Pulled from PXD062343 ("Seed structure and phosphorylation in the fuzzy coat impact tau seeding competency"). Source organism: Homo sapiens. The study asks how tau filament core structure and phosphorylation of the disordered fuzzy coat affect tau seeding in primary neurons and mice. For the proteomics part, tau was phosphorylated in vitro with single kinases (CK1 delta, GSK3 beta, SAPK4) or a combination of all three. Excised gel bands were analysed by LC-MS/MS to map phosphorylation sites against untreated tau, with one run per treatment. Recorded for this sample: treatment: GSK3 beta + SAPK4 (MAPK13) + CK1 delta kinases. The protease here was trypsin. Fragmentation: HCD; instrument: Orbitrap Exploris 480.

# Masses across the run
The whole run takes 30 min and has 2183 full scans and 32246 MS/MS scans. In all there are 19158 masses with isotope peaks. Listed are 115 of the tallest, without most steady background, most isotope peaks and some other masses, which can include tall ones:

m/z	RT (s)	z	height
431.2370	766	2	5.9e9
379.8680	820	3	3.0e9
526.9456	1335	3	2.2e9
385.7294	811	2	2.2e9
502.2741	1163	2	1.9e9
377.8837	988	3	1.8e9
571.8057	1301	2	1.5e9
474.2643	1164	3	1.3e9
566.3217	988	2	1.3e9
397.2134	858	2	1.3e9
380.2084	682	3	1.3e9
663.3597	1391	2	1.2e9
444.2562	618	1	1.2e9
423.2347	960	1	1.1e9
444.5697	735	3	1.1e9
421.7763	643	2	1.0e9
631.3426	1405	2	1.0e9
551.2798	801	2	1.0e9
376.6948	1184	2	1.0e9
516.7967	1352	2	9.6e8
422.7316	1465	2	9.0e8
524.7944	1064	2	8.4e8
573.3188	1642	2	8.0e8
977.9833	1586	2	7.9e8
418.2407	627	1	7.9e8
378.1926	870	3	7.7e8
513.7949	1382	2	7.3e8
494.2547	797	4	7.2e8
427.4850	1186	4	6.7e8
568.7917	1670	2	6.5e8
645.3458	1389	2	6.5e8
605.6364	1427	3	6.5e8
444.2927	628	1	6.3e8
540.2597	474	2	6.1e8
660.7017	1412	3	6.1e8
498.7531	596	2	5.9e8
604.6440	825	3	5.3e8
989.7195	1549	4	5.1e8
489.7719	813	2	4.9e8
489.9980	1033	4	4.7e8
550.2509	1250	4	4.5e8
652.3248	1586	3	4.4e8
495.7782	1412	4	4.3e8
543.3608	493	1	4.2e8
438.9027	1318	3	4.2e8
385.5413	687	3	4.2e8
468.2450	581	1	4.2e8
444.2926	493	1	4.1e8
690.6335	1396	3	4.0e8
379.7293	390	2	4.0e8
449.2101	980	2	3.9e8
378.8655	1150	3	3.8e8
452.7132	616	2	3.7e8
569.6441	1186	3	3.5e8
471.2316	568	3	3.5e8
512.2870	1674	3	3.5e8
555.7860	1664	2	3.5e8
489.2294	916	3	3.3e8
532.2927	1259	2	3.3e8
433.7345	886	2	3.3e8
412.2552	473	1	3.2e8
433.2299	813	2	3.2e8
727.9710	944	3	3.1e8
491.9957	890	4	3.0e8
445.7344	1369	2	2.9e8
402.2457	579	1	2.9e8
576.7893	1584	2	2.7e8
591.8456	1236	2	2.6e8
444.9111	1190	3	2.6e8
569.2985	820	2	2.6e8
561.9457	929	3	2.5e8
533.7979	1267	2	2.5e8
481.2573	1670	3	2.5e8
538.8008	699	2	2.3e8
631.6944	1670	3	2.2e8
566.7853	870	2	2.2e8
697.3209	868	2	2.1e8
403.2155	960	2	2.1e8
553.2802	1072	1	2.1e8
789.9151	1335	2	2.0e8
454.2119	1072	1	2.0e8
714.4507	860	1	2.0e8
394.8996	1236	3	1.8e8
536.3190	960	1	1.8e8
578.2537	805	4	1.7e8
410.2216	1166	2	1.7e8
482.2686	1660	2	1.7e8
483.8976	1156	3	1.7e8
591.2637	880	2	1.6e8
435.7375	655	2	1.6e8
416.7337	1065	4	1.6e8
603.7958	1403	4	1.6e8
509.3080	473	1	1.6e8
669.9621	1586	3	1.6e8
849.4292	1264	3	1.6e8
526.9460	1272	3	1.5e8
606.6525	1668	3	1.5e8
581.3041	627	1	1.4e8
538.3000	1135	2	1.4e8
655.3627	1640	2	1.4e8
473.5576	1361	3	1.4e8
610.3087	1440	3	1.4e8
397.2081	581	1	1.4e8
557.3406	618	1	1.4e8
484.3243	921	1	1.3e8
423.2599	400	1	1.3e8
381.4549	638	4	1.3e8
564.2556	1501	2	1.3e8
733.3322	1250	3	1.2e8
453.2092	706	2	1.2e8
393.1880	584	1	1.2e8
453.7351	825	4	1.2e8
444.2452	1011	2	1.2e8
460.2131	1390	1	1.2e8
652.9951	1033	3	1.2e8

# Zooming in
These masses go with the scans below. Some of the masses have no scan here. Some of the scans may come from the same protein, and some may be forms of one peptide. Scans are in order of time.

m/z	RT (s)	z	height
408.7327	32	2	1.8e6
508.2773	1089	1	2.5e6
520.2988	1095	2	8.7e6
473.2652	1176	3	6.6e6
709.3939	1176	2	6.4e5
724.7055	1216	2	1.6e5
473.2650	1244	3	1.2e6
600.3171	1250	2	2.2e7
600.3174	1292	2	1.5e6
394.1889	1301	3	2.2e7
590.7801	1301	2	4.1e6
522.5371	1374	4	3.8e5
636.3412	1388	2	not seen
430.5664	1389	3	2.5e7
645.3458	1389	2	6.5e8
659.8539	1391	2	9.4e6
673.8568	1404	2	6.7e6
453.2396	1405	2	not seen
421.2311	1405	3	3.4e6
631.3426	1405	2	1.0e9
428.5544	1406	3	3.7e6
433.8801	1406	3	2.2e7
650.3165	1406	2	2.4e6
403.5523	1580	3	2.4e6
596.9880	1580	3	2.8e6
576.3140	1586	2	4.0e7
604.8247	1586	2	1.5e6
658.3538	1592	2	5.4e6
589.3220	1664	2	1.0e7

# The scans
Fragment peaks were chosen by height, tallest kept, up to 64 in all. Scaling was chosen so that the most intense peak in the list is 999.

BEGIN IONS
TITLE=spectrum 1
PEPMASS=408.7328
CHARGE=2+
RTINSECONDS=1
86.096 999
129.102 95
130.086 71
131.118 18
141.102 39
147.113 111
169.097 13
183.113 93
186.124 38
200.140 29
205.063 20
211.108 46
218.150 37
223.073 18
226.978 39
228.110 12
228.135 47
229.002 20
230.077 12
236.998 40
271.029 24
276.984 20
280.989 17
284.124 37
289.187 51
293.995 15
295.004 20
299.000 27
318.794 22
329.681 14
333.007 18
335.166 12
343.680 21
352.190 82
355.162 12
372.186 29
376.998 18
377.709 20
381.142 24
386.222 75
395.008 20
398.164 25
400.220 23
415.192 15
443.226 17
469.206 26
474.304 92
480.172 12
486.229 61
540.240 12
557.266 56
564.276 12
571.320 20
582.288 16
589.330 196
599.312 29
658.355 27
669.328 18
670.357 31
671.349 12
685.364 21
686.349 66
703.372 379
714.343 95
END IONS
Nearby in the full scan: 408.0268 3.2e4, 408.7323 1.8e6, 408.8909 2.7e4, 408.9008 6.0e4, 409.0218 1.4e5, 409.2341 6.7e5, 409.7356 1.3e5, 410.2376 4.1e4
Assigned peaks: y1 +K at 147.113 | y2 +A at 218.150 | y3 +A at 289.187 | y4 +K(+57.02) at 474.304 | y5 +D at 589.330 | y6 +N at 703.372 | y6^2 at 352.190 | b2 +LN at 228.135 | b5 +DK(+57.02)A at 599.312 | b6 +A at 670.357 | y1-H2O at 129.102 | y1-NH3 at 130.086 | y5-H2O at 571.320 | y6-H2O at 685.364 | y6-NH3 at 686.349 | y6-NH3^2 at 343.680 | b2-NH3 at 211.108 | b5-NH3 at 582.288 | a2 at 200.140 | precursor-NH3^2 at 400.220 | internal-ND at 230.077 | internal-DK(+57.02)A at 372.186 | internal-NDK(+57.02) at 415.192 | internal-DK(+57.02)AA at 443.226 | internal-NDK(+57.02)A at 486.229 | L/I immonium at 86.096
Possible identities:
#1 LNDK(+57.02)AAK | 0.85
From: Mitogen-activated protein kinase 13 (MAPK13, O15264)

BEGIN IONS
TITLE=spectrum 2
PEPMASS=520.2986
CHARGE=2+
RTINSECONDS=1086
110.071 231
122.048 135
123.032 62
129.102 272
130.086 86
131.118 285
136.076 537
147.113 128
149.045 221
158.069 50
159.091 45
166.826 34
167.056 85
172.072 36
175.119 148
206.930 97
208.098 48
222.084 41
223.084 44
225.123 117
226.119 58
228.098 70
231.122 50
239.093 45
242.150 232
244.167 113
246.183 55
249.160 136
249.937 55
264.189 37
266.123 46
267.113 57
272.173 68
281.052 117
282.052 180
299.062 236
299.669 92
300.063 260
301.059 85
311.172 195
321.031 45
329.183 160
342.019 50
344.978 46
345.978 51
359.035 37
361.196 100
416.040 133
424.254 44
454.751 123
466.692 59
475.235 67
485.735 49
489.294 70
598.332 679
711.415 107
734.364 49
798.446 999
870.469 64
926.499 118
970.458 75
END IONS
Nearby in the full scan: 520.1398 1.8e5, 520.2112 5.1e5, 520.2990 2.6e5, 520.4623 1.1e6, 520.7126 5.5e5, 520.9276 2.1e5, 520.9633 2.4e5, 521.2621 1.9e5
Assigned peaks: y1 +R at 175.119 | y2 +P at 272.173 | y5 +PQT at 598.332 | y5^2 at 299.669 | y6 +L at 711.415 | y7 +S at 798.446 | y8 +Q at 926.499 | b2 +IQ at 242.150 | b3 +S at 329.183 | y8-H2O^2 at 454.751 | b2-NH3 at 225.123 | b3-H2O at 311.172 | b4-H2O at 424.254
Possible identities:
#1 IQSLPQTPR | 0.99
From: Mitogen-activated protein kinase 13 (MAPK13, O15264)

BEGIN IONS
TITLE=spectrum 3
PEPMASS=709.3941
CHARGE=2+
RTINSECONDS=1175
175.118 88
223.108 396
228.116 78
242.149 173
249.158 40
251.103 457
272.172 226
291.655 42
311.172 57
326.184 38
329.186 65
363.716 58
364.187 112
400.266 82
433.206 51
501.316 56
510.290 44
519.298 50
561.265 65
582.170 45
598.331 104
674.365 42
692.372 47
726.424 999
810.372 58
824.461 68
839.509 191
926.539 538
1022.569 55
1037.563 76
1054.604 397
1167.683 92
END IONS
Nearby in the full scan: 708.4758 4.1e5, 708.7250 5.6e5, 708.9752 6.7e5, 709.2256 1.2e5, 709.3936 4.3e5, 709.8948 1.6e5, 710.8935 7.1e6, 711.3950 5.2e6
Assigned peaks: y3 +PRK at 400.266 | y4 +T at 501.316 | y6 +PQ at 726.424 | y6^2 at 363.716 | y7 +L at 839.509 | y8 +S at 926.539 | y9 +Q at 1054.604 | y10 +I at 1167.683 | b2 +SY at 251.103 | b3 +I at 364.187 | b5-H2O at 561.265 | a2 at 223.108 | internal-IQ at 242.149
Possible identities:
#1 SYIQSLPQTPRK | 0.99
From: Mitogen-activated protein kinase 13 (MAPK13, O15264)

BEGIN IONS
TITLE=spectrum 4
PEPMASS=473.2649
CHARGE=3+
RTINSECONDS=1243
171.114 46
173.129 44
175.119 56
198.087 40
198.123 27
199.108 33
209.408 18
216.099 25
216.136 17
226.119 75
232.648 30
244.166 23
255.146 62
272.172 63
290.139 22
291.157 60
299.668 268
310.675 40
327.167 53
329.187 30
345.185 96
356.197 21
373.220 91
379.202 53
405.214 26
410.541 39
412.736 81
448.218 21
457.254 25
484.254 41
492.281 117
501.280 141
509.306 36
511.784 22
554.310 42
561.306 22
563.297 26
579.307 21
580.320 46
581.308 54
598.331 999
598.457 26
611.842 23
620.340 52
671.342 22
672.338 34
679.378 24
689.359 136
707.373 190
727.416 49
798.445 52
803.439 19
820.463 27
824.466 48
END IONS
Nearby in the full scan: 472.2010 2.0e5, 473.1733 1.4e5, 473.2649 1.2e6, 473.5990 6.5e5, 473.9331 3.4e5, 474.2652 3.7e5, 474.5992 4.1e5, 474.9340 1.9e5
Compared with scan 2, this peptide measures about 378.19 Da heavier. The peaks in common include that scan's y1, y2, y5, y5^2 and y7. Shifted by that mass: that scan's b2 to 620.340 (b5 here), b3 to 707.373 (b6 here).
Assigned peaks: y1 +R at 175.119 | y2 +P at 272.172 | y3 +T at 373.220 | y4 +Q at 501.280 | y5 +P at 598.331 | y5^2 at 299.668 | y7 +SL at 798.445 | b2 +KS at 216.136 | b3 +Y at 379.202 | b4 +I at 492.281 | b5 +Q at 620.340 | b5^2 at 310.675 | b6 +S at 707.373 | b7 +L at 820.463 | y2-NH3 at 255.146 | y3-NH3 at 356.197 | y4-NH3 at 484.254 | y5-H2O at 580.320 | y5-NH3 at 581.308 | y5-NH3^2 at 291.157 | y9-NH3^2 at 511.784 | b2-H2O at 198.123 | b2-NH3 at 199.108 | b6-H2O at 689.359 | b6-H2O^2 at 345.185 | b7-NH3 at 803.439 | a6 at 679.378 | internal-QS-H2O at 198.087 | internal-QS at 216.099 | internal-PQ at 226.119 | internal-PQT at 327.167 | internal-YIQ at 405.214
Possible identities:
#1 KSYIQSLPQTPR | 0.99
From: Mitogen-activated protein kinase 13 (MAPK13, O15264)

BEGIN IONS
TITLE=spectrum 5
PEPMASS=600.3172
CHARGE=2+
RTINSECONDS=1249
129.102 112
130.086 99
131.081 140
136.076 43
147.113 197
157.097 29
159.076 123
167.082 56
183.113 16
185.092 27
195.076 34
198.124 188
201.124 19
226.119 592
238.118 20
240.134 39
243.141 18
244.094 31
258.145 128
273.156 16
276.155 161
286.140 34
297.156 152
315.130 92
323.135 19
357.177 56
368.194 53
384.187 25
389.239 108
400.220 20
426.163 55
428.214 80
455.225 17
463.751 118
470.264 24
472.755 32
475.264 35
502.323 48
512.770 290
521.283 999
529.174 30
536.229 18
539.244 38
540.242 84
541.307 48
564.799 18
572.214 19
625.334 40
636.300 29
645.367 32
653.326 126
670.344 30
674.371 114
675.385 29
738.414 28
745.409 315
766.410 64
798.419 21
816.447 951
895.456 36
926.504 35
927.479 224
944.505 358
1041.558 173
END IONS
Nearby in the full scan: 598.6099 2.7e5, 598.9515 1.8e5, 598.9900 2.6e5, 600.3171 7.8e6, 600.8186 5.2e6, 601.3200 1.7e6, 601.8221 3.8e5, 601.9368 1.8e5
Assigned peaks: y1 +K at 147.113 | y2 +E at 276.155 | y3 +L at 389.239 | y4 +L at 502.323 | y5 +D(+57.02) at 674.371 | y6 +A at 745.409 | y7 +A at 816.447 | y8 +Q at 944.505 | y8^2 at 472.755 | y9 +P at 1041.558 | y9^2 at 521.283 | y10^2 +S at 564.799 | b2 +AS at 159.076 | b4 +PQ at 384.187 | b5 +A at 455.225 | y1-H2O at 129.102 | y1-NH3 at 130.086 | y2-H2O at 258.145 | y8-NH3 at 927.479 | y8-H2O^2 at 463.751 | y9-NH3^2 at 512.770 | b3-H2O at 238.118 | a2 at 131.081 | internal-SP-CO at 157.097 | internal-SP-H2O at 167.082 | internal-SP at 185.092 | internal-PQ-CO at 198.124 | internal-PQ at 226.119 | internal-AD(+57.02) at 244.094 | internal-D(+57.02)L at 286.140 | internal-PQA at 297.156 | internal-AAD(+57.02) at 315.130 | internal-AD(+57.02)L at 357.177 | internal-PQAA at 368.194 | internal-AAD(+57.02)L at 428.214 | internal-AD(+57.02)LL at 470.264 | internal-PQAAD(+57.02) at 540.242 | internal-PQAAD(+57.02)L at 653.326
Possible identities:
#1 ASPQAAD(+57.02)LLEK | 0.90
From: Mitogen-activated protein kinase 13 (MAPK13, O15264)

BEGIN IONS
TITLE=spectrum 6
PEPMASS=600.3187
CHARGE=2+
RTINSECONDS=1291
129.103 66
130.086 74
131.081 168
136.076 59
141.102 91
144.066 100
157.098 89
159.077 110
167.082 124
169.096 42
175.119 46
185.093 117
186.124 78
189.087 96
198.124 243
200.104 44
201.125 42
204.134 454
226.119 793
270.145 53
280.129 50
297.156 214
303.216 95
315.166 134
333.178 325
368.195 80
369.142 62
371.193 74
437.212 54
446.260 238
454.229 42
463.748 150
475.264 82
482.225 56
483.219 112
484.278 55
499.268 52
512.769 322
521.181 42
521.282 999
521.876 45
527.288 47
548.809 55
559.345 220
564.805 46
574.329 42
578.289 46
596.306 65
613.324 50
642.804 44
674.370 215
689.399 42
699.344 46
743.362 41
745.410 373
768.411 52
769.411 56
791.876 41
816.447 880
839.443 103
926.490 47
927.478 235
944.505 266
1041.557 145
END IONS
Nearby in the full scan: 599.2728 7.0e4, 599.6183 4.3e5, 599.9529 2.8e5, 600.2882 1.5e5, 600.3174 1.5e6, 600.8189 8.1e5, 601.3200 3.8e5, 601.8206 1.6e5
Assigned peaks: y2 +E(+57.02)K at 333.178 | y3 +L at 446.260 | y4 +L at 559.345 | y5 +D at 674.370 | y6 +A at 745.410 | y7 +A at 816.447 | y8 +Q at 944.505 | y9 +P at 1041.557 | y9^2 at 521.282 | b2 +AS at 159.077 | y1-H2O at 129.103 | y1-NH3 at 130.086 | y2-H2O at 315.166 | y8-H2O at 926.490 | y8-NH3 at 927.478 | y8-H2O^2 at 463.748 | y9-NH3^2 at 512.769 | b5-H2O at 437.212 | a2 at 131.081 | internal-SP-CO at 157.098 | internal-SP-H2O at 167.082 | internal-SP at 185.093 | internal-PQ-CO at 198.124 | internal-QA at 200.104 | internal-PQ at 226.119 | internal-PQA at 297.156 | internal-PQAA at 368.195 | internal-AADL at 371.193 | internal-PQAAD at 483.219 | internal-PQAADL at 596.306
Possible identities:
#1 ASPQAADLLE(+57.02)K | 0.40
#2 ASPQAADLLEK(+57.02) | 0.35
The site of the modification is ambiguous.
From: Mitogen-activated protein kinase 13 (MAPK13, O15264), if the peptide is right

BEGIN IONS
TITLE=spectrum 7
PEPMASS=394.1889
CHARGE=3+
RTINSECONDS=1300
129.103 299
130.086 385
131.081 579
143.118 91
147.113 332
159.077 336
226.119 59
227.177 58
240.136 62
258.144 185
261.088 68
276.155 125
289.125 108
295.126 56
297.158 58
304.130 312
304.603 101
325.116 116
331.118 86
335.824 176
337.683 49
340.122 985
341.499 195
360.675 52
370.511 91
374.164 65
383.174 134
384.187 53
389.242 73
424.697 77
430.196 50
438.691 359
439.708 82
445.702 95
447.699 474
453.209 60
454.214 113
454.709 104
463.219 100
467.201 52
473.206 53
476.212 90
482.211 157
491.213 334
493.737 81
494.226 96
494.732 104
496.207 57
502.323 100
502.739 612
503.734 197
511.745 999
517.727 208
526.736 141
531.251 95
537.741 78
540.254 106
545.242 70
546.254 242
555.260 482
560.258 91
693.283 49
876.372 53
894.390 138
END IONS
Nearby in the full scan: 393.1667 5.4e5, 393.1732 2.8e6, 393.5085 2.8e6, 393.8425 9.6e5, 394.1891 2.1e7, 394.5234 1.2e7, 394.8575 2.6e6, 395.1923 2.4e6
Against scan 5, this peptide measures about 19.07 Da lighter. Recurring here: that scan's b2, b4, y1, y2, y3 and y4. Shifted by that mass, divided by the ion's charge: that scan's y8^2 to 463.219, y9^2 to 511.745, y10^2 to 555.260.
Assigned peaks: y1 +K at 147.113 | y2 +E at 276.155 | y3 +L at 389.242 | y4 +L at 502.323 | y8^2 at 463.219 | y9^2 +P at 511.745 | y9^3 at 341.499 | y10^2 +S at 555.260 | y10^3 at 370.511 | b2 +AS at 159.077 | b4 +PQ at 384.187 | y1-H2O at 129.103 | y1-NH3 at 130.086 | y2-H2O at 258.144 | y8-H2O^2 at 454.214 | y8-NH3^2 at 454.709 | y9-H2O^2 at 502.739 | y10-H2O^2 at 546.254 | a2 at 131.081 | internal-PQ at 226.119 | internal-LL at 227.177 | internal-PQA at 297.158
Possible identities:
#1 ASPQAADLLEK + a calcium ion in place of two protons (+37.947 Da) (site open) | 0.90
From: Mitogen-activated protein kinase 13 (MAPK13, O15264)

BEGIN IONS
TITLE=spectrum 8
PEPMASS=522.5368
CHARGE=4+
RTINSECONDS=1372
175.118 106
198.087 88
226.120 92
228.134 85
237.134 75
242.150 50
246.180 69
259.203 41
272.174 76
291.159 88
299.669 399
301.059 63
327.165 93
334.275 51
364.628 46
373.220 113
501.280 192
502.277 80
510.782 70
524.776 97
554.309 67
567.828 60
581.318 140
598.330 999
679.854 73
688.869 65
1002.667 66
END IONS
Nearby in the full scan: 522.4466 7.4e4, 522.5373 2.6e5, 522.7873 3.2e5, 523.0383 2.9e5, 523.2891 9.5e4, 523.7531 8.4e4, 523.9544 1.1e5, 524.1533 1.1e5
Assigned peaks: y1 +R at 175.118 | y2 +P at 272.174 | y3 +T at 373.220 | y4 +Q at 501.280 | y5 +P at 598.330 | y5^2 at 299.669 | b2 +LN at 228.134 | b9^2 at 524.776 | b10^2 +I at 581.318 | b12^2 +QS at 688.869 | b5-H2O^2 at 291.159 | b6-NH3^2 at 327.165 | b12-H2O^2 at 679.854 | internal-PQ at 226.120 | internal-IQ at 242.150
Possible identities:
#1 LND(+57.02)KAAKSYIQSLPQTPR | 0.25
#2 LNDK(+57.02)AAKSYIQSLPQTPR | 0.20
#3 LNDKAAK(+57.02)SYIQSLPQTPR | 0.20
#4 (+57.02)-LNDKAAKSYIQSLPQTPR | 0.05
The site of the modification is ambiguous.
From: Mitogen-activated protein kinase 13 (MAPK13, O15264), if the peptide is right

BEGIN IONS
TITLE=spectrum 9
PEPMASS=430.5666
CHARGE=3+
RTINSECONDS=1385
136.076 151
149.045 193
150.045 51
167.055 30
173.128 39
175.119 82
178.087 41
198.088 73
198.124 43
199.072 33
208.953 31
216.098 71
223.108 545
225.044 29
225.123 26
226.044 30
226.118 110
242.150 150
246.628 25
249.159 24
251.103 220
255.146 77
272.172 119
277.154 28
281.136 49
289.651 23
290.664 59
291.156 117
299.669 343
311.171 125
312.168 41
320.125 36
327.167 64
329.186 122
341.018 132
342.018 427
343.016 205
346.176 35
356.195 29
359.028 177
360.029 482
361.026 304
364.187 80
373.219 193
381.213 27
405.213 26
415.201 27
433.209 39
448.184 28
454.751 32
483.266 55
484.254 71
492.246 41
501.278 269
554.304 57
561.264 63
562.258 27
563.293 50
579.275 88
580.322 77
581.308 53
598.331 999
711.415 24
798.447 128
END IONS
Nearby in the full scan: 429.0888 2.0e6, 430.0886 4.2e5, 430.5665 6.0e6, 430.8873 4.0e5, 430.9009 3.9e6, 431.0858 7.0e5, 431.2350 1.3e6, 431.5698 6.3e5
Compared with scan 4, the neutral mass is about 128.09 Da lighter. The peaks in common include scan 4's y1, y2, y3, y4, y5, y5^2 and y7. Shifted by that mass: that scan's b3 to 251.103 (b2 here), b4 to 364.187 (b3 here), b5 to 492.246 (b4 here), b6 to 579.275 (b5 here).
Assigned peaks: y1 +R at 175.119 | y2 +P at 272.172 | y3 +T at 373.219 | y4 +Q at 501.278 | y5 +P at 598.331 | y5^2 at 299.669 | y6 +L at 711.415 | y7 +S at 798.447 | b2 +SY at 251.103 | b3 +I at 364.187 | b4 +Q at 492.246 | b5 +S at 579.275 | y2-NH3 at 255.146 | y3-NH3 at 356.195 | y4-H2O at 483.266 | y4-NH3 at 484.254 | y5-H2O at 580.322 | y5-NH3 at 581.308 | y5-H2O^2 at 290.664 | y5-NH3^2 at 291.156 | y8-H2O^2 at 454.751 | b3-H2O at 346.176 | b5-H2O at 561.264 | a2 at 223.108 | internal-QS-H2O at 198.088 | internal-PQ-CO at 198.124 | internal-QS at 216.098 | internal-PQ at 226.118 | internal-IQ at 242.150 | internal-YI-CO at 249.159 | internal-YI at 277.154 | internal-PQT at 327.167 | internal-YIQ at 405.213 | Y immonium at 136.076
Possible identities:
#1 SYIQSLPQTPR | 0.99
From: Mitogen-activated protein kinase 13 (MAPK13, O15264)

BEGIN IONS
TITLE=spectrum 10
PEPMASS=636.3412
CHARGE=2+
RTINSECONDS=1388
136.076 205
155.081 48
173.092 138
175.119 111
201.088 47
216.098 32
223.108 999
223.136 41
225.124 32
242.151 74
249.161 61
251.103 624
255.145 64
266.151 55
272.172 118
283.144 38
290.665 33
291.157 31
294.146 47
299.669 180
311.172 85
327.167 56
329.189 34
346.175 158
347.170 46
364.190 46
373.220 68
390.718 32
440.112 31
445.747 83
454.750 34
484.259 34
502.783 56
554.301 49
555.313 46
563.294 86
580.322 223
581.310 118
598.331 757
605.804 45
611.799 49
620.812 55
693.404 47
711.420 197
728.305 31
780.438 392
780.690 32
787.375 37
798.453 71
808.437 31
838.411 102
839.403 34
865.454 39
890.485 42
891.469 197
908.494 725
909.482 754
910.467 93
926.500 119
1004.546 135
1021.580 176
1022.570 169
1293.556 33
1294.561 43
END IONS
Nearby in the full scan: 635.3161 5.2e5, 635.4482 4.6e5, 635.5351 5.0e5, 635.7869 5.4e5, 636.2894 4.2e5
Against scan 9, this peptide measures about 18.01 Da lighter. Recurring here: scan 9's b2, b3, y1, y2, y3, y5, y5^2 and y6. Moved by the same mass: scan 9's y7 to 780.438.
Assigned peaks: y1 +R at 175.119 | y2 +P at 272.172 | y3 +T at 373.220 | y5 +PQ at 598.331 | y5^2 at 299.669 | y6 +L at 711.420 | y7 +S(-18.01) at 780.438 | y7^2 at 390.718 | y8 +Q at 908.494 | y8^2 at 454.750 | y9 +I at 1021.580 | b2 +SY at 251.103 | b3 +I at 364.190 | y2-NH3 at 255.145 | y5-H2O at 580.322 | y5-NH3 at 581.310 | y5-H2O^2 at 290.665 | y5-NH3^2 at 291.157 | y6-H2O at 693.404 | y8-H2O at 890.485 | y8-NH3 at 891.469 | y8-H2O^2 at 445.747 | y9-NH3 at 1004.546 | y9-NH3^2 at 502.783 | b3-H2O at 346.175 | a2 at 223.108 | internal-IQ at 242.151 | internal-IQS(-18.01) at 311.172 | internal-PQT at 327.167 | Y immonium at 136.076
Possible identities:
#1 SYIQS(-18.01)LPQTPR | 0.90
From: Mitogen-activated protein kinase 13 (MAPK13, O15264)

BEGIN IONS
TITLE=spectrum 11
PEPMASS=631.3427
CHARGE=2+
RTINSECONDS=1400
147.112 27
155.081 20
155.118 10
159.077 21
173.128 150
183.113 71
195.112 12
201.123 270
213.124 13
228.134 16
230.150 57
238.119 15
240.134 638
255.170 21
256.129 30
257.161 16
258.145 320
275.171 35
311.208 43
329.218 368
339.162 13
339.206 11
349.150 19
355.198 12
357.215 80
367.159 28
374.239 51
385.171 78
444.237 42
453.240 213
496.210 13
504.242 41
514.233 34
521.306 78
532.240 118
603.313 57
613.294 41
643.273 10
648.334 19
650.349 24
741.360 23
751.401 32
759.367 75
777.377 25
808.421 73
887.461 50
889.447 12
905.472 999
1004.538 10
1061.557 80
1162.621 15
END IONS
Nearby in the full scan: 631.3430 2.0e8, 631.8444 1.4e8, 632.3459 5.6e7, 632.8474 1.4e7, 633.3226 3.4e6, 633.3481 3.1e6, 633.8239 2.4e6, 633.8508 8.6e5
Assigned peaks: y1 +K at 147.112 | y2 +Q at 275.171 | y3 +V at 374.239 | y4 +F at 521.306 | y5 +E at 650.349 | y6 +T at 751.401 | y7 +G at 808.421 | y8 +P at 905.472 | y8^2 at 453.240 | y9 +V at 1004.538 | y10 +G at 1061.557 | b2 +VT at 201.123 | b3 +G at 258.145 | b4 +V at 357.215 | y2-H2O at 257.161 | y8-H2O at 887.461 | y8-H2O^2 at 444.237 | b2-H2O at 183.113 | b3-H2O at 240.134 | b4-H2O at 339.206 | a2 at 173.128 | a3 at 230.150 | a4 at 329.218 | internal-PG at 155.081 | internal-TG at 159.077 | internal-VQ at 228.134 | internal-PGT-H2O at 238.119 | internal-PGT at 256.129 | internal-TGVP at 355.198 | internal-PGTE at 385.171 | internal-EFVQ at 504.242 | internal-PGTEF at 532.240
Possible identities:
#1 VTGVPGTEFVQK | 0.99
From: Mitogen-activated protein kinase 13 (MAPK13, O15264)

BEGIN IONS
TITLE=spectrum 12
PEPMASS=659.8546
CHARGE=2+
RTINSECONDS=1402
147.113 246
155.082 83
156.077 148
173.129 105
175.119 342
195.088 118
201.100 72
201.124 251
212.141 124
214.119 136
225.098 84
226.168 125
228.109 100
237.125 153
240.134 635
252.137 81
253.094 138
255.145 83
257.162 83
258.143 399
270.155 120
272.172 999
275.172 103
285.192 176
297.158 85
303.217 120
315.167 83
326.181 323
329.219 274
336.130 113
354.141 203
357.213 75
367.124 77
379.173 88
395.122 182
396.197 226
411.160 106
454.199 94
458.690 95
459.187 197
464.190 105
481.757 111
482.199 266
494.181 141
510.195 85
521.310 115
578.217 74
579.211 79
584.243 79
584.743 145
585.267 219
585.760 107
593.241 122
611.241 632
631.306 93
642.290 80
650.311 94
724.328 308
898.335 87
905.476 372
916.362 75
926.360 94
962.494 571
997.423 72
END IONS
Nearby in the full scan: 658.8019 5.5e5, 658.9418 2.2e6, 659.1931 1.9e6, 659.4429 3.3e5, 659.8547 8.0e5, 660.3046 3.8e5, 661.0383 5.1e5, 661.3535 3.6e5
Compared with scan 11, the neutral mass is about 57.02 Da heavier. Recurring here: scan 11's b2, b3, b4, y1, y2 and y4. Shifted by that mass, divided by the ion's charge: scan 11's y8 to 962.494, y8^2 to 481.757.
Assigned peaks: y1 +K at 147.113 | y2 +Q at 275.172 | y4 +FV at 521.310 | y8 at 962.494 | y8^2 at 481.757 | b2 +VT at 201.124 | b3 +G at 258.143 | b4 +V at 357.213 | y2-H2O at 257.162 | y6-NH3^2 at 396.197 | b3-H2O at 240.134 | a2 at 173.129 | a4 at 329.219
Possible identities:
#1 VTGVPGTE(+57.02)FVQK | 0.65
From: Mitogen-activated protein kinase 13 (MAPK13, O15264), if the peptide is right

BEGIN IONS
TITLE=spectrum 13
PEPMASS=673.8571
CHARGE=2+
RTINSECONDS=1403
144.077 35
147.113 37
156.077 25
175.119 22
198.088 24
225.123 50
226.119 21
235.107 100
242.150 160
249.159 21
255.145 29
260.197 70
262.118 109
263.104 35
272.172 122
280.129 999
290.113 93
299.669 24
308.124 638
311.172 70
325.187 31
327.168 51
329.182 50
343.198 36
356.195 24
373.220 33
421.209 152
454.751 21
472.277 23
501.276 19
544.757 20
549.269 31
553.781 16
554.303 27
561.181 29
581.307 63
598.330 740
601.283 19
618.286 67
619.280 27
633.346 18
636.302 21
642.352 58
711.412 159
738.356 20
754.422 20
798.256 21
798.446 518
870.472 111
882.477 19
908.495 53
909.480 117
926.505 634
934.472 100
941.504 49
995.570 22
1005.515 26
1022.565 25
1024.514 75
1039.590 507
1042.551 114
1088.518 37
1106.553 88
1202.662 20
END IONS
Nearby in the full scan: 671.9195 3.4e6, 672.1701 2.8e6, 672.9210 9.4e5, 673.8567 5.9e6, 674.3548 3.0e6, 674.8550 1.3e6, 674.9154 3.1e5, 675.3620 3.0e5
Compared with scan 9, this peptide measures about 57.02 Da heavier. Recurring here: that scan's y1, y2, y3, y4, y5, y5^2, y6 and y7. Shifted by that mass: that scan's b2 to 308.124, b3 to 421.209, b4 to 549.269, b5 to 636.302.
Assigned peaks: y1 +R at 175.119 | y2 +P at 272.172 | y3 +T at 373.220 | y4 +Q at 501.276 | y5 +P at 598.330 | y5^2 at 299.669 | y6 +L at 711.412 | y7 +S at 798.446 | y8 +Q at 926.505 | y9 +I at 1039.590 | y10 +Y at 1202.662 | b2 +(+57.02)-SY at 308.124 | b3 +I at 421.209 | b4 +Q at 549.269 | b5 +S at 636.302 | y2-NH3 at 255.145 | y3-NH3 at 356.195 | y5-NH3 at 581.307 | y8-H2O at 908.495 | y8-NH3 at 909.480 | y8-H2O^2 at 454.751 | y9-NH3 at 1022.565 | b2-H2O at 290.113 | b5-H2O at 618.286 | a2 at 280.129 | internal-PQ at 226.119 | internal-IQ at 242.150 | internal-IQS-H2O at 311.172 | internal-PQT at 327.168 | internal-IQS at 329.182
Possible identities:
#1 (+57.02)-SYIQSLPQTPR | 0.85
From: Mitogen-activated protein kinase 13 (MAPK13, O15264)

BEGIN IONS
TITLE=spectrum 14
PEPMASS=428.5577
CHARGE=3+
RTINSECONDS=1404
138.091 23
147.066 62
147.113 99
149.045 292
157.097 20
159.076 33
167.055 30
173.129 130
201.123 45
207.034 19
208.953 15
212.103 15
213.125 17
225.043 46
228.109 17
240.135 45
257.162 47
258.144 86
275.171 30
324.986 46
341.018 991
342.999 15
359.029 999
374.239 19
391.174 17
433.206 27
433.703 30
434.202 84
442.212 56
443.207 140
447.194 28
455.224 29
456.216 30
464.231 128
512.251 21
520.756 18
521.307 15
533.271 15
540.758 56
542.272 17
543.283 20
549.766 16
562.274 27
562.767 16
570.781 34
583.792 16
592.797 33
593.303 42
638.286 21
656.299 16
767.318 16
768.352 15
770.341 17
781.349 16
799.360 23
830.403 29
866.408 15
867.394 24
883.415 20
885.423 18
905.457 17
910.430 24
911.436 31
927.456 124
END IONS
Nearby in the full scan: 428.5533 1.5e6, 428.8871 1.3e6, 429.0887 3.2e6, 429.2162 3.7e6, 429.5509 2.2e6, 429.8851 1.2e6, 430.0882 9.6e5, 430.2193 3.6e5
Relative to scan 11, the neutral mass is about 21.98 Da heavier. Shared peaks include that scan's b2, b3, y1, y2, y3 and y4. Moved by the same mass, divided by the ion's charge: that scan's y7 to 830.403, y8 to 927.456, y8^2 to 464.231.
Assigned peaks: y1 +K at 147.113 | y2 +Q at 275.171 | y2^2 at 138.091 | y3 +V at 374.239 | y4 +F at 521.307 | y7 +GTE(+21.98) at 830.403 | y8 +P at 927.456 | y8^2 at 464.231 | y10^2 +GV at 542.272 | y11^2 +T at 592.797 | b2 +VT at 201.123 | b3 +G at 258.144 | b9 at 910.430 | y2-H2O at 257.162 | y8-H2O^2 at 455.224 | y10-H2O^2 at 533.271 | y11-H2O^2 at 583.792 | b3-H2O at 240.135 | a2 at 173.129 | y11^2+i at 593.303
Possible identities:
#1 VTGVPGTEFVQK + a sodium ion in place of a proton (+21.982 Da) (site open) | 0.90
From: Mitogen-activated protein kinase 13 (MAPK13, O15264)

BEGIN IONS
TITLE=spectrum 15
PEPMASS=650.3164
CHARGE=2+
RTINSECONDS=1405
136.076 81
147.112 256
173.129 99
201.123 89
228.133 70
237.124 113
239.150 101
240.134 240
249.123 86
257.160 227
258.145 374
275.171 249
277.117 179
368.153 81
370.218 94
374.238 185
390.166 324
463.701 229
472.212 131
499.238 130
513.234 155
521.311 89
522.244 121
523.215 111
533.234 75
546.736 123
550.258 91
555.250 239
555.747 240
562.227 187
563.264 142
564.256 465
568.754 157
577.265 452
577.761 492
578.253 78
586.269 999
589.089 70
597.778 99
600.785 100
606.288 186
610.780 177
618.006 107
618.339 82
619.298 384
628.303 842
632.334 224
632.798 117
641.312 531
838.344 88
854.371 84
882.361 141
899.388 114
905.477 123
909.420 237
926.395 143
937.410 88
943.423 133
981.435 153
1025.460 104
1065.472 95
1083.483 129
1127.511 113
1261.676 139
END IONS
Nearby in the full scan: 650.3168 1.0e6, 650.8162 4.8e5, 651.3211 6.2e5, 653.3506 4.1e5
Compared with scan 11, the neutral mass is about 37.95 Da heavier. The peaks in common include that scan's b2, b3, y1, y2, y3 and y4. Shifted by that mass, divided by the ion's charge: scan 11's y8 to 943.423, y8^2 to 472.212.
Assigned peaks: y1 +K at 147.112 | y2 +Q at 275.171 | y3 +V at 374.238 | y4 +F at 521.311 | y8 at 943.423 | y8^2 at 472.212 | y10^2 +GV at 550.258 | y11^2 +T at 600.785 | b2 +VT at 201.123 | b3 +G at 258.145 | b9 at 926.395 | b10 +V at 1025.460 | y2-H2O at 257.160 | y8-NH3^2 at 463.701 | y9-NH3^2 at 513.234 | b3-H2O at 240.134 | a2 at 173.129 | precursor-H2O^2 at 641.312
Possible identities:
#1 VTGVPGTEFVQK, carrying a calcium ion in place of two protons (+37.947 Da) at an undetermined site | 0.90
From: Mitogen-activated protein kinase 13 (MAPK13, O15264)

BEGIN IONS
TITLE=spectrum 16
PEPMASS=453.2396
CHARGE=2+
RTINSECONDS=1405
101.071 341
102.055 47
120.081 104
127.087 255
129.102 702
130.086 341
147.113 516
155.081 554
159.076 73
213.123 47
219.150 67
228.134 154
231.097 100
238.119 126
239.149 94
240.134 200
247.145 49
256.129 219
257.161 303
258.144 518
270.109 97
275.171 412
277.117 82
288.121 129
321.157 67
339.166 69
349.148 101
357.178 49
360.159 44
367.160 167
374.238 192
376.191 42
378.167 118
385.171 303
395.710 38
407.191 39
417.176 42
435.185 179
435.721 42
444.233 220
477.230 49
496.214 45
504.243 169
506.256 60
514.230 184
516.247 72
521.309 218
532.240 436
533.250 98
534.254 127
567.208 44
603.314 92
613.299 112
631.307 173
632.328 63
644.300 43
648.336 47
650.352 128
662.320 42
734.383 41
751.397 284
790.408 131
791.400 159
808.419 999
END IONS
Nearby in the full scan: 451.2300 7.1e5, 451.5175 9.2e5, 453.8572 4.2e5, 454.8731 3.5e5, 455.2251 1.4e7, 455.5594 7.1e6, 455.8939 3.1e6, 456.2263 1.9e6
Compared with scan 11, the neutral mass is about 356.21 Da lighter. Shared peaks include scan 11's y1, y2, y3, y4, y5, y6 and y7.
Assigned peaks: y1 +K at 147.113 | y2 +Q at 275.171 | y3 +V at 374.238 | y4 +F at 521.309 | y5 +E at 650.352 | y6 +T at 751.397 | y7 +G at 808.419 | b2 +PG at 155.081 | b3 +T at 256.129 | b4 +E at 385.171 | b5 +F at 532.240 | b6 +V at 631.307 | y1-H2O at 129.102 | y1-NH3 at 130.086 | y2-H2O at 257.161 | y2-NH3 at 258.144 | y7-H2O at 790.408 | y7-NH3 at 791.400 | y7-H2O^2 at 395.710 | b3-H2O at 238.119 | b4-H2O at 367.160 | b5-H2O at 514.230 | b6-H2O at 613.299 | a2 at 127.087 | a3 at 228.134 | a4 at 357.178 | a5 at 504.243 | a6 at 603.314 | precursor-H2O^2 at 444.233 | internal-GT at 159.076 | internal-FV-CO at 219.150 | internal-TE at 231.097 | internal-FV at 247.145 | internal-GTE-H2O at 270.109 | internal-EF at 277.117 | internal-GTE at 288.121 | internal-TEF at 378.167 | internal-GTEF at 435.185 | internal-TEFV at 477.230 | Q immonium at 101.071 | E immonium at 102.055 | F immonium at 120.081
Possible identities:
#1 PGTEFVQK | 0.99
From: Mitogen-activated protein kinase 13 (MAPK13, O15264)

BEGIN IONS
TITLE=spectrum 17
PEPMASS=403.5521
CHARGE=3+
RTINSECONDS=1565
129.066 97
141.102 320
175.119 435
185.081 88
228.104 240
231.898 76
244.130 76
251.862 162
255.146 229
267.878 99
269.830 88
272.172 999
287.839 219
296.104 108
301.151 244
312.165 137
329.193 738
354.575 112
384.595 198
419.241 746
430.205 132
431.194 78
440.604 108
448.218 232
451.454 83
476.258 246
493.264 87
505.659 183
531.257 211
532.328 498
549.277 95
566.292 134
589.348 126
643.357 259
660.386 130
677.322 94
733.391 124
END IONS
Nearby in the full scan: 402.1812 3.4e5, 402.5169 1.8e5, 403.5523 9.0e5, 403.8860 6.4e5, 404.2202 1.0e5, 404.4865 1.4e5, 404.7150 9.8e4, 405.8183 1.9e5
Assigned peaks: y1 +R at 175.119 | y2 +P at 272.172 | y3 +F at 419.241 | y4 +L at 532.328 | y5 +Q at 660.386 | b2 +(+57.02)-KD at 301.151 | b3 +F at 448.218 | b4 +T at 549.277 | b5 +Q at 677.322 | y2-NH3 at 255.146 | y5-NH3 at 643.357 | b3-H2O at 430.205 | b3-NH3 at 431.194 | b4-H2O at 531.257
Possible identities:
#1 (+57.02)-KDFTQLFPR | 0.65
From: Mitogen-activated protein kinase 13 (MAPK13, O15264), if the peptide is right

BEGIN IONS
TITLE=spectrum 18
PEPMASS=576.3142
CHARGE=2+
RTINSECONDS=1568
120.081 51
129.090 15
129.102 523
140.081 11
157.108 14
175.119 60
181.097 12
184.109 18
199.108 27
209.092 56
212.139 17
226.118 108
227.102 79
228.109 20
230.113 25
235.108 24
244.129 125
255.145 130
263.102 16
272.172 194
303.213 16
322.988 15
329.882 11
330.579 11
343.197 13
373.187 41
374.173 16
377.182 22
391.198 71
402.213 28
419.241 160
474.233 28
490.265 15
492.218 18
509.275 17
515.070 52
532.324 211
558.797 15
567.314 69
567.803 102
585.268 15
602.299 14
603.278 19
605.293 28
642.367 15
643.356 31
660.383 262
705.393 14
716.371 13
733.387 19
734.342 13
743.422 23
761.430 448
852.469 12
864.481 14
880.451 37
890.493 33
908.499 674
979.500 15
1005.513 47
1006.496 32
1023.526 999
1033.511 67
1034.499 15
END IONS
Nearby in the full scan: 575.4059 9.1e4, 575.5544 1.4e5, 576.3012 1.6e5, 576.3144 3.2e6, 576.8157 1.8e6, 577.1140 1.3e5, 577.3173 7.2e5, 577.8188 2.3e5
Assigned peaks: y1 +R at 175.119 | y2 +P at 272.172 | y3 +F at 419.241 | y4 +L at 532.324 | y5 +Q at 660.383 | y6 +T at 761.430 | y7 +F at 908.499 | y8 +D at 1023.526 | b2 +KD at 244.129 | b3 +F at 391.198 | b6 +TQL at 733.387 | b7 +F at 880.451 | y1-H2O at 157.108 | y2-NH3 at 255.145 | y3-NH3 at 402.213 | y5-NH3 at 643.356 | y6-H2O at 743.422 | y7-H2O at 890.493 | y8-H2O at 1005.513 | y8-NH3 at 1006.496 | b2-H2O at 226.118 | b2-NH3 at 227.102 | b3-H2O at 373.187 | b3-NH3 at 374.173 | b4-H2O at 474.233 | b5-H2O at 602.299 | b5-NH3 at 603.278 | a6 at 705.393 | precursor-H2O^2 at 567.314 | precursor-NH3^2 at 567.803 | internal-TQ at 230.113 | internal-DF-CO at 235.108 | internal-DF at 263.102 | internal-TQL at 343.197 | internal-FTQ at 377.182 | internal-FTQL at 490.265 | F immonium at 120.081
Possible identities:
#1 KDFTQLFPR | 0.99
From: Mitogen-activated protein kinase 13 (MAPK13, O15264)

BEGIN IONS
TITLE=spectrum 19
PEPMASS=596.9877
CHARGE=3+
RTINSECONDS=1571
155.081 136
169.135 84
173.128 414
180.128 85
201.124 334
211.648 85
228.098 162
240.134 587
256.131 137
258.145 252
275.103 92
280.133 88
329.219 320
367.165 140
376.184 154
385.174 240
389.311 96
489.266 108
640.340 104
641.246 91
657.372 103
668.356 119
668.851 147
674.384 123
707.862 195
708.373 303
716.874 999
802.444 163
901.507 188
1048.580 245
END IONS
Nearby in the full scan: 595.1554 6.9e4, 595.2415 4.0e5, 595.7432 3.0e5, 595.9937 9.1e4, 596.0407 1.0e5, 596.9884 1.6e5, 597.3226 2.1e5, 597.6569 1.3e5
Relative to scan 11, this peptide measures about 527.27 Da heavier. Recurring here: that scan's b2 and b3. Moved by the same mass, divided by the ion's charge: scan 11's y1 to 674.384 (y5 here), y2 to 802.444 (y6 here), y3 to 901.507 (y7 here), y4 to 1048.580 (y8 here), y8^2 to 716.874 (y12^2 here).
Assigned peaks: y3 +NDK at 376.184 | y4 +L at 489.266 | y5 +K(+57.02) at 674.384 | y6 +Q at 802.444 | y7 +V at 901.507 | y8 +F at 1048.580 | y11^2 +GTE at 668.356 | y12^2 +P at 716.874 | b2 +VT at 201.124 | b3 +G at 258.145 | b3-H2O at 240.134 | a2 at 173.128 | internal-PG at 155.081 | internal-PGT at 256.131 | internal-PGTE at 385.174
Possible identities:
#1 VTGVPGTEFVQK(+57.02)LNDK | 0.90
From: Mitogen-activated protein kinase 13 (MAPK13, O15264)

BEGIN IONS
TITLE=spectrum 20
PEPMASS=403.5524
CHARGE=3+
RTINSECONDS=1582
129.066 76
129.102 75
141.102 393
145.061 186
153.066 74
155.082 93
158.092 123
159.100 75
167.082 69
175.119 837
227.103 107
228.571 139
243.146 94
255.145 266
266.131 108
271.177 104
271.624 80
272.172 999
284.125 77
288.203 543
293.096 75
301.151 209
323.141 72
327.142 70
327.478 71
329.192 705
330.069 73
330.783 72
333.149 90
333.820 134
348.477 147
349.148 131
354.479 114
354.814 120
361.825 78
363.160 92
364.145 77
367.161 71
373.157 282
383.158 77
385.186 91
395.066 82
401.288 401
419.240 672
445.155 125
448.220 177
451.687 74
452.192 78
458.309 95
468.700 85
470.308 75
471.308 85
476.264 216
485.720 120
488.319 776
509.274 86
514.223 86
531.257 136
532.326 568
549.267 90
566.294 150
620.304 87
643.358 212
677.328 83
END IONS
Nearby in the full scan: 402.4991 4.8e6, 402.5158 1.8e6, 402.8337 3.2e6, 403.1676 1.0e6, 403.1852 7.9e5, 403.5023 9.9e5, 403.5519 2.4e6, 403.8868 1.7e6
Compared with scan 18, this peptide measures about 57.02 Da heavier. The peaks in common include that scan's y1, y2, y3 and y4. Moved by the same mass: that scan's b2 to 301.151, b3 to 448.220.
Assigned peaks: y1 +R at 175.119 | y2 +P at 272.172 | y3 +F at 419.240 | y4 +L at 532.326 | b2 +KD(+57.02) at 301.151 | b3 +F at 448.220 | b4 +T at 549.267 | b5 +Q at 677.328 | y1-NH3 at 158.092 | y2-NH3 at 255.145 | y5-NH3 at 643.358 | b2-NH3 at 284.125 | b4-H2O at 531.257 | b4-H2O^2 at 266.131
Possible identities:
#1 KD(+57.02)FTQLFPR | 0.60
#2 K(+57.02)DFTQLFPR | 0.10
#3 (+57.02)-KDFTQLFPR | 0.05
The site of the modification is ambiguous.
From: Mitogen-activated protein kinase 13 (MAPK13, O15264), if the peptide is right

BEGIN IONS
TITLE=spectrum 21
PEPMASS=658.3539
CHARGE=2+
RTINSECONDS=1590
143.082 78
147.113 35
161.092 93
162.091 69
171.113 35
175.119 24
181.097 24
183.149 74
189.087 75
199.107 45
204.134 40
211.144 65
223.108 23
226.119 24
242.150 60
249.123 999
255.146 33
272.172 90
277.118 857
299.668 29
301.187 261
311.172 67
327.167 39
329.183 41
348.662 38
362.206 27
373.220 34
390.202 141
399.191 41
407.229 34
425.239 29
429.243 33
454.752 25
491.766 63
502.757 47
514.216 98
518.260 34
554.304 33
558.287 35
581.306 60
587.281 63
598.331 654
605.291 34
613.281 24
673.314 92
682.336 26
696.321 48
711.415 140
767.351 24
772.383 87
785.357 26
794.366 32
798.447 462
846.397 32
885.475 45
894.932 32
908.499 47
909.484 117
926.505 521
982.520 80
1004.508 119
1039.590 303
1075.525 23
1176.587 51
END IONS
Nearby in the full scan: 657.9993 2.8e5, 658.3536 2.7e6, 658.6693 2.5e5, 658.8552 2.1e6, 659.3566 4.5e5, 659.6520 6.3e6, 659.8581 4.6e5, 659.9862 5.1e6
Compared with scan 9, the neutral mass is about 26.02 Da heavier. Recurring here: scan 9's y1, y2, y3, y5, y5^2, y6 and y7. Shifted by that mass: that scan's b2 to 277.118, b3 to 390.202, b4 to 518.260, b5 to 605.291.
Assigned peaks: y1 +R at 175.119 | y2 +P at 272.172 | y3 +T at 373.220 | y5 +PQ at 598.331 | y5^2 at 299.668 | y6 +L at 711.415 | y7 +S at 798.447 | y8 +Q at 926.505 | y9 +I at 1039.590 | b2 +(+26.02)-SY at 277.118 | b3 +I at 390.202 | b4 +Q at 518.260 | b5 +S at 605.291 | y2-NH3 at 255.146 | y5-NH3 at 581.306 | y8-H2O at 908.499 | y8-NH3 at 909.484 | y8-H2O^2 at 454.752 | b5-H2O at 587.281 | a2 at 249.123 | a3 at 362.206 | internal-TP-CO at 171.113 | internal-TP-H2O at 181.097 | internal-LP-CO at 183.149 | internal-TP at 199.107 | internal-LP at 211.144 | internal-PQ at 226.119 | internal-IQ at 242.150 | internal-IQS-H2O at 311.172 | internal-PQT at 327.167 | internal-IQS at 329.183
Possible identities:
#1 (+26.02)-SYIQSLPQTPR | 0.85
From: Mitogen-activated protein kinase 13 (MAPK13, O15264)

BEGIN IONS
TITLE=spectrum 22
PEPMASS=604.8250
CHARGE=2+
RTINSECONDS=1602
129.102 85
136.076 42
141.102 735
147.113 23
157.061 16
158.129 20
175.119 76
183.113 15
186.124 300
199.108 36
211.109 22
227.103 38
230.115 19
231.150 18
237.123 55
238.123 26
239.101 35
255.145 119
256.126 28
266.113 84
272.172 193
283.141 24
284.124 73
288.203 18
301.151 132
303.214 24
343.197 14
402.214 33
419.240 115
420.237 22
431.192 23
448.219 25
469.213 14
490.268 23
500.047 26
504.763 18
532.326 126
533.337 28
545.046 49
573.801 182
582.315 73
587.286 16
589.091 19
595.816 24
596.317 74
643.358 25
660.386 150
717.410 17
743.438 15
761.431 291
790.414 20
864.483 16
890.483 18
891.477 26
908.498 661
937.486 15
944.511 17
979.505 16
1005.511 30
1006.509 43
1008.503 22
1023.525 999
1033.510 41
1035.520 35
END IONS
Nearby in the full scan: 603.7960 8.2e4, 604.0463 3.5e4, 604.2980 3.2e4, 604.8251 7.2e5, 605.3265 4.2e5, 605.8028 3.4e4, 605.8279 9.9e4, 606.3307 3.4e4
Against scan 18, this peptide measures about 57.02 Da heavier. The peaks in common include that scan's y1, y2, y3, y4, y5, y6, y7 and y8. Moved by the same mass: scan 18's b2 to 301.151, b3 to 448.219, b6 to 790.414, b7 to 937.486.
Assigned peaks: y1 +R at 175.119 | y2 +P at 272.172 | y3 +F at 419.240 | y4 +L at 532.326 | y5 +Q at 660.386 | y6 +T at 761.431 | y7 +F at 908.498 | y8 +D at 1023.525 | b1 +(+57.02)-K at 186.124 | b2 +D at 301.151 | b3 +F at 448.219 | b6 +TQL at 790.414 | b7 +F at 937.486 | y2-NH3 at 255.145 | y3-NH3 at 402.214 | y5-NH3 at 643.358 | y7-H2O at 890.483 | y7-NH3 at 891.477 | y8-H2O at 1005.511 | b2-H2O at 283.141 | b2-NH3 at 284.124 | b3-NH3 at 431.192 | a1 at 158.129 | precursor-H2O^2 at 595.816 | precursor-NH3^2 at 596.317 | internal-TQ at 230.115 | internal-TQL at 343.197 | internal-FTQL at 490.268
Possible identities:
#1 (+57.02)-KDFTQLFPR | 0.55
#2 K(+57.02)DFTQLFPR | 0.35
The site of the modification is ambiguous.
From: Mitogen-activated protein kinase 13 (MAPK13, O15264)

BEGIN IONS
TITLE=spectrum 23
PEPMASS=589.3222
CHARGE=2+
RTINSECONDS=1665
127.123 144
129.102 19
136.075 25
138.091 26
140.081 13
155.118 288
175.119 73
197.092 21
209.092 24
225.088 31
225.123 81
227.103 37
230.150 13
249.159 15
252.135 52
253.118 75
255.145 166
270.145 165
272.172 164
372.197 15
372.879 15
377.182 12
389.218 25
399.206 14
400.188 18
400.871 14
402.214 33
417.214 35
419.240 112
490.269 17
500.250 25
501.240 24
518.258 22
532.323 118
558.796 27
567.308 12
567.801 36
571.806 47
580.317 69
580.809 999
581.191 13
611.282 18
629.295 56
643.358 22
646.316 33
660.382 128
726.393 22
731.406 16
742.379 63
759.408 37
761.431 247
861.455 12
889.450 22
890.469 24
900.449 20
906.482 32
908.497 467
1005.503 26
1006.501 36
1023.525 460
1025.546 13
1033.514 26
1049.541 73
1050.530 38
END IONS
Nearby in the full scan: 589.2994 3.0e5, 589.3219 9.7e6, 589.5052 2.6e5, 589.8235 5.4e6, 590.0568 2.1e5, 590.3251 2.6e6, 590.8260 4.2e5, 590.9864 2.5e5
Against scan 18, this peptide measures about 26.02 Da heavier. The peaks in common include scan 18's y1, y2, y3, y4, y5, y6, y7 and y8. Shifted by that mass: that scan's b2 to 270.145, b3 to 417.214, b6 to 759.408.
Assigned peaks: y1 +R at 175.119 | y2 +P at 272.172 | y3 +F at 419.240 | y4 +L at 532.323 | y5 +Q at 660.382 | y6 +T at 761.431 | y7 +F at 908.497 | y8 +D at 1023.525 | b1 +(+26.02)-K at 155.118 | b2 +D at 270.145 | b3 +F at 417.214 | b4 +T at 518.258 | b5 +Q at 646.316 | b6 +L at 759.408 | y2-NH3 at 255.145 | y3-NH3 at 402.214 | y5-NH3 at 643.358 | y8-NH3 at 1006.501 | b2-H2O at 252.135 | b2-NH3 at 253.118 | b3-H2O at 399.206 | b3-NH3 at 400.188 | b4-H2O at 500.250 | b4-NH3 at 501.240 | b5-NH3 at 629.295 | b6-NH3 at 742.379 | b7-NH3 at 889.450 | a1 at 127.123 | a3 at 389.218 | a4 at 490.269 | a6 at 731.406 | precursor-H2O^2 at 580.317 | precursor-NH3^2 at 580.809 | internal-FTQ at 377.182
Possible identities:
#1 (+26.02)-KDFTQLFPR | 0.90
From: Mitogen-activated protein kinase 13 (MAPK13, O15264)

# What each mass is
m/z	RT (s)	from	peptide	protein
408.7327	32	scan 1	LNDK(+57.02)AAK	MAPK13
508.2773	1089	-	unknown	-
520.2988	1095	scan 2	IQSLPQTPR	MAPK13
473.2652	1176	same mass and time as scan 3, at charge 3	SYIQSLPQTPRK	MAPK13
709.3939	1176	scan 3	SYIQSLPQTPRK	MAPK13
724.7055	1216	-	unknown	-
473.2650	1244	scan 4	KSYIQSLPQTPR	MAPK13
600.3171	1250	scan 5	ASPQAAD(+57.02)LLEK	MAPK13
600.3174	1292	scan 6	ASPQAADLLE(+57.02)K (only a guess)	MAPK13, if the peptide is right
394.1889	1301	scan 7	ASPQAADLLEK + a calcium ion in place of two protons (+37.947 Da) (site open)	MAPK13
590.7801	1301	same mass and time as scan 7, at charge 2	ASPQAADLLEK + a calcium ion in place of two protons (+37.947 Da) (site open)	MAPK13
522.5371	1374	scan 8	LND(+57.02)KAAKSYIQSLPQTPR (only a guess)	MAPK13, if the peptide is right
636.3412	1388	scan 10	SYIQS(-18.01)LPQTPR	MAPK13
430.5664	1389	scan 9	SYIQSLPQTPR	MAPK13
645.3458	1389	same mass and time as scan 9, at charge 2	SYIQSLPQTPR	MAPK13
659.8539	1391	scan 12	VTGVPGTE(+57.02)FVQK (uncertain)	MAPK13, if the peptide is right
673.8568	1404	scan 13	(+57.02)-SYIQSLPQTPR	MAPK13
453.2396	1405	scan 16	PGTEFVQK	MAPK13
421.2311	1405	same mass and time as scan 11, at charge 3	VTGVPGTEFVQK	MAPK13
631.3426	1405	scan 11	VTGVPGTEFVQK	MAPK13
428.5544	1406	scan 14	VTGVPGTEFVQK plus a sodium ion in place of a proton (+21.982 Da), site not determined	MAPK13
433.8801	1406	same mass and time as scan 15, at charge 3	VTGVPGTEFVQK, carrying a calcium ion in place of two protons (+37.947 Da) at an undetermined site	MAPK13
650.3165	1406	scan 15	VTGVPGTEFVQK and a calcium ion in place of two protons (+37.947 Da), position not fixed by the fragments	MAPK13
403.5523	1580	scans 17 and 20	(+57.02)-KDFTQLFPR (uncertain)	MAPK13, if the peptide is right
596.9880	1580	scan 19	VTGVPGTEFVQK(+57.02)LNDK	MAPK13
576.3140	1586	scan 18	KDFTQLFPR	MAPK13
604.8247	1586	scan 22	(+57.02)-KDFTQLFPR (site uncertain)	MAPK13
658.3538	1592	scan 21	(+26.02)-SYIQSLPQTPR	MAPK13
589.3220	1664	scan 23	(+26.02)-KDFTQLFPR	MAPK13

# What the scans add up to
- Scans 1, 2, 3, 4, 5, 7, 9, 10, 11, 13, 14, 15, 16, 18, 19, 21, 22 and 23: 10 peptides of Mitogen-activated protein kinase 13 (MAPK13, O15264). These scans cover residues 238-287 of its 365 residues. Scans 6, 8, 12, 17 and 20 may belong here too.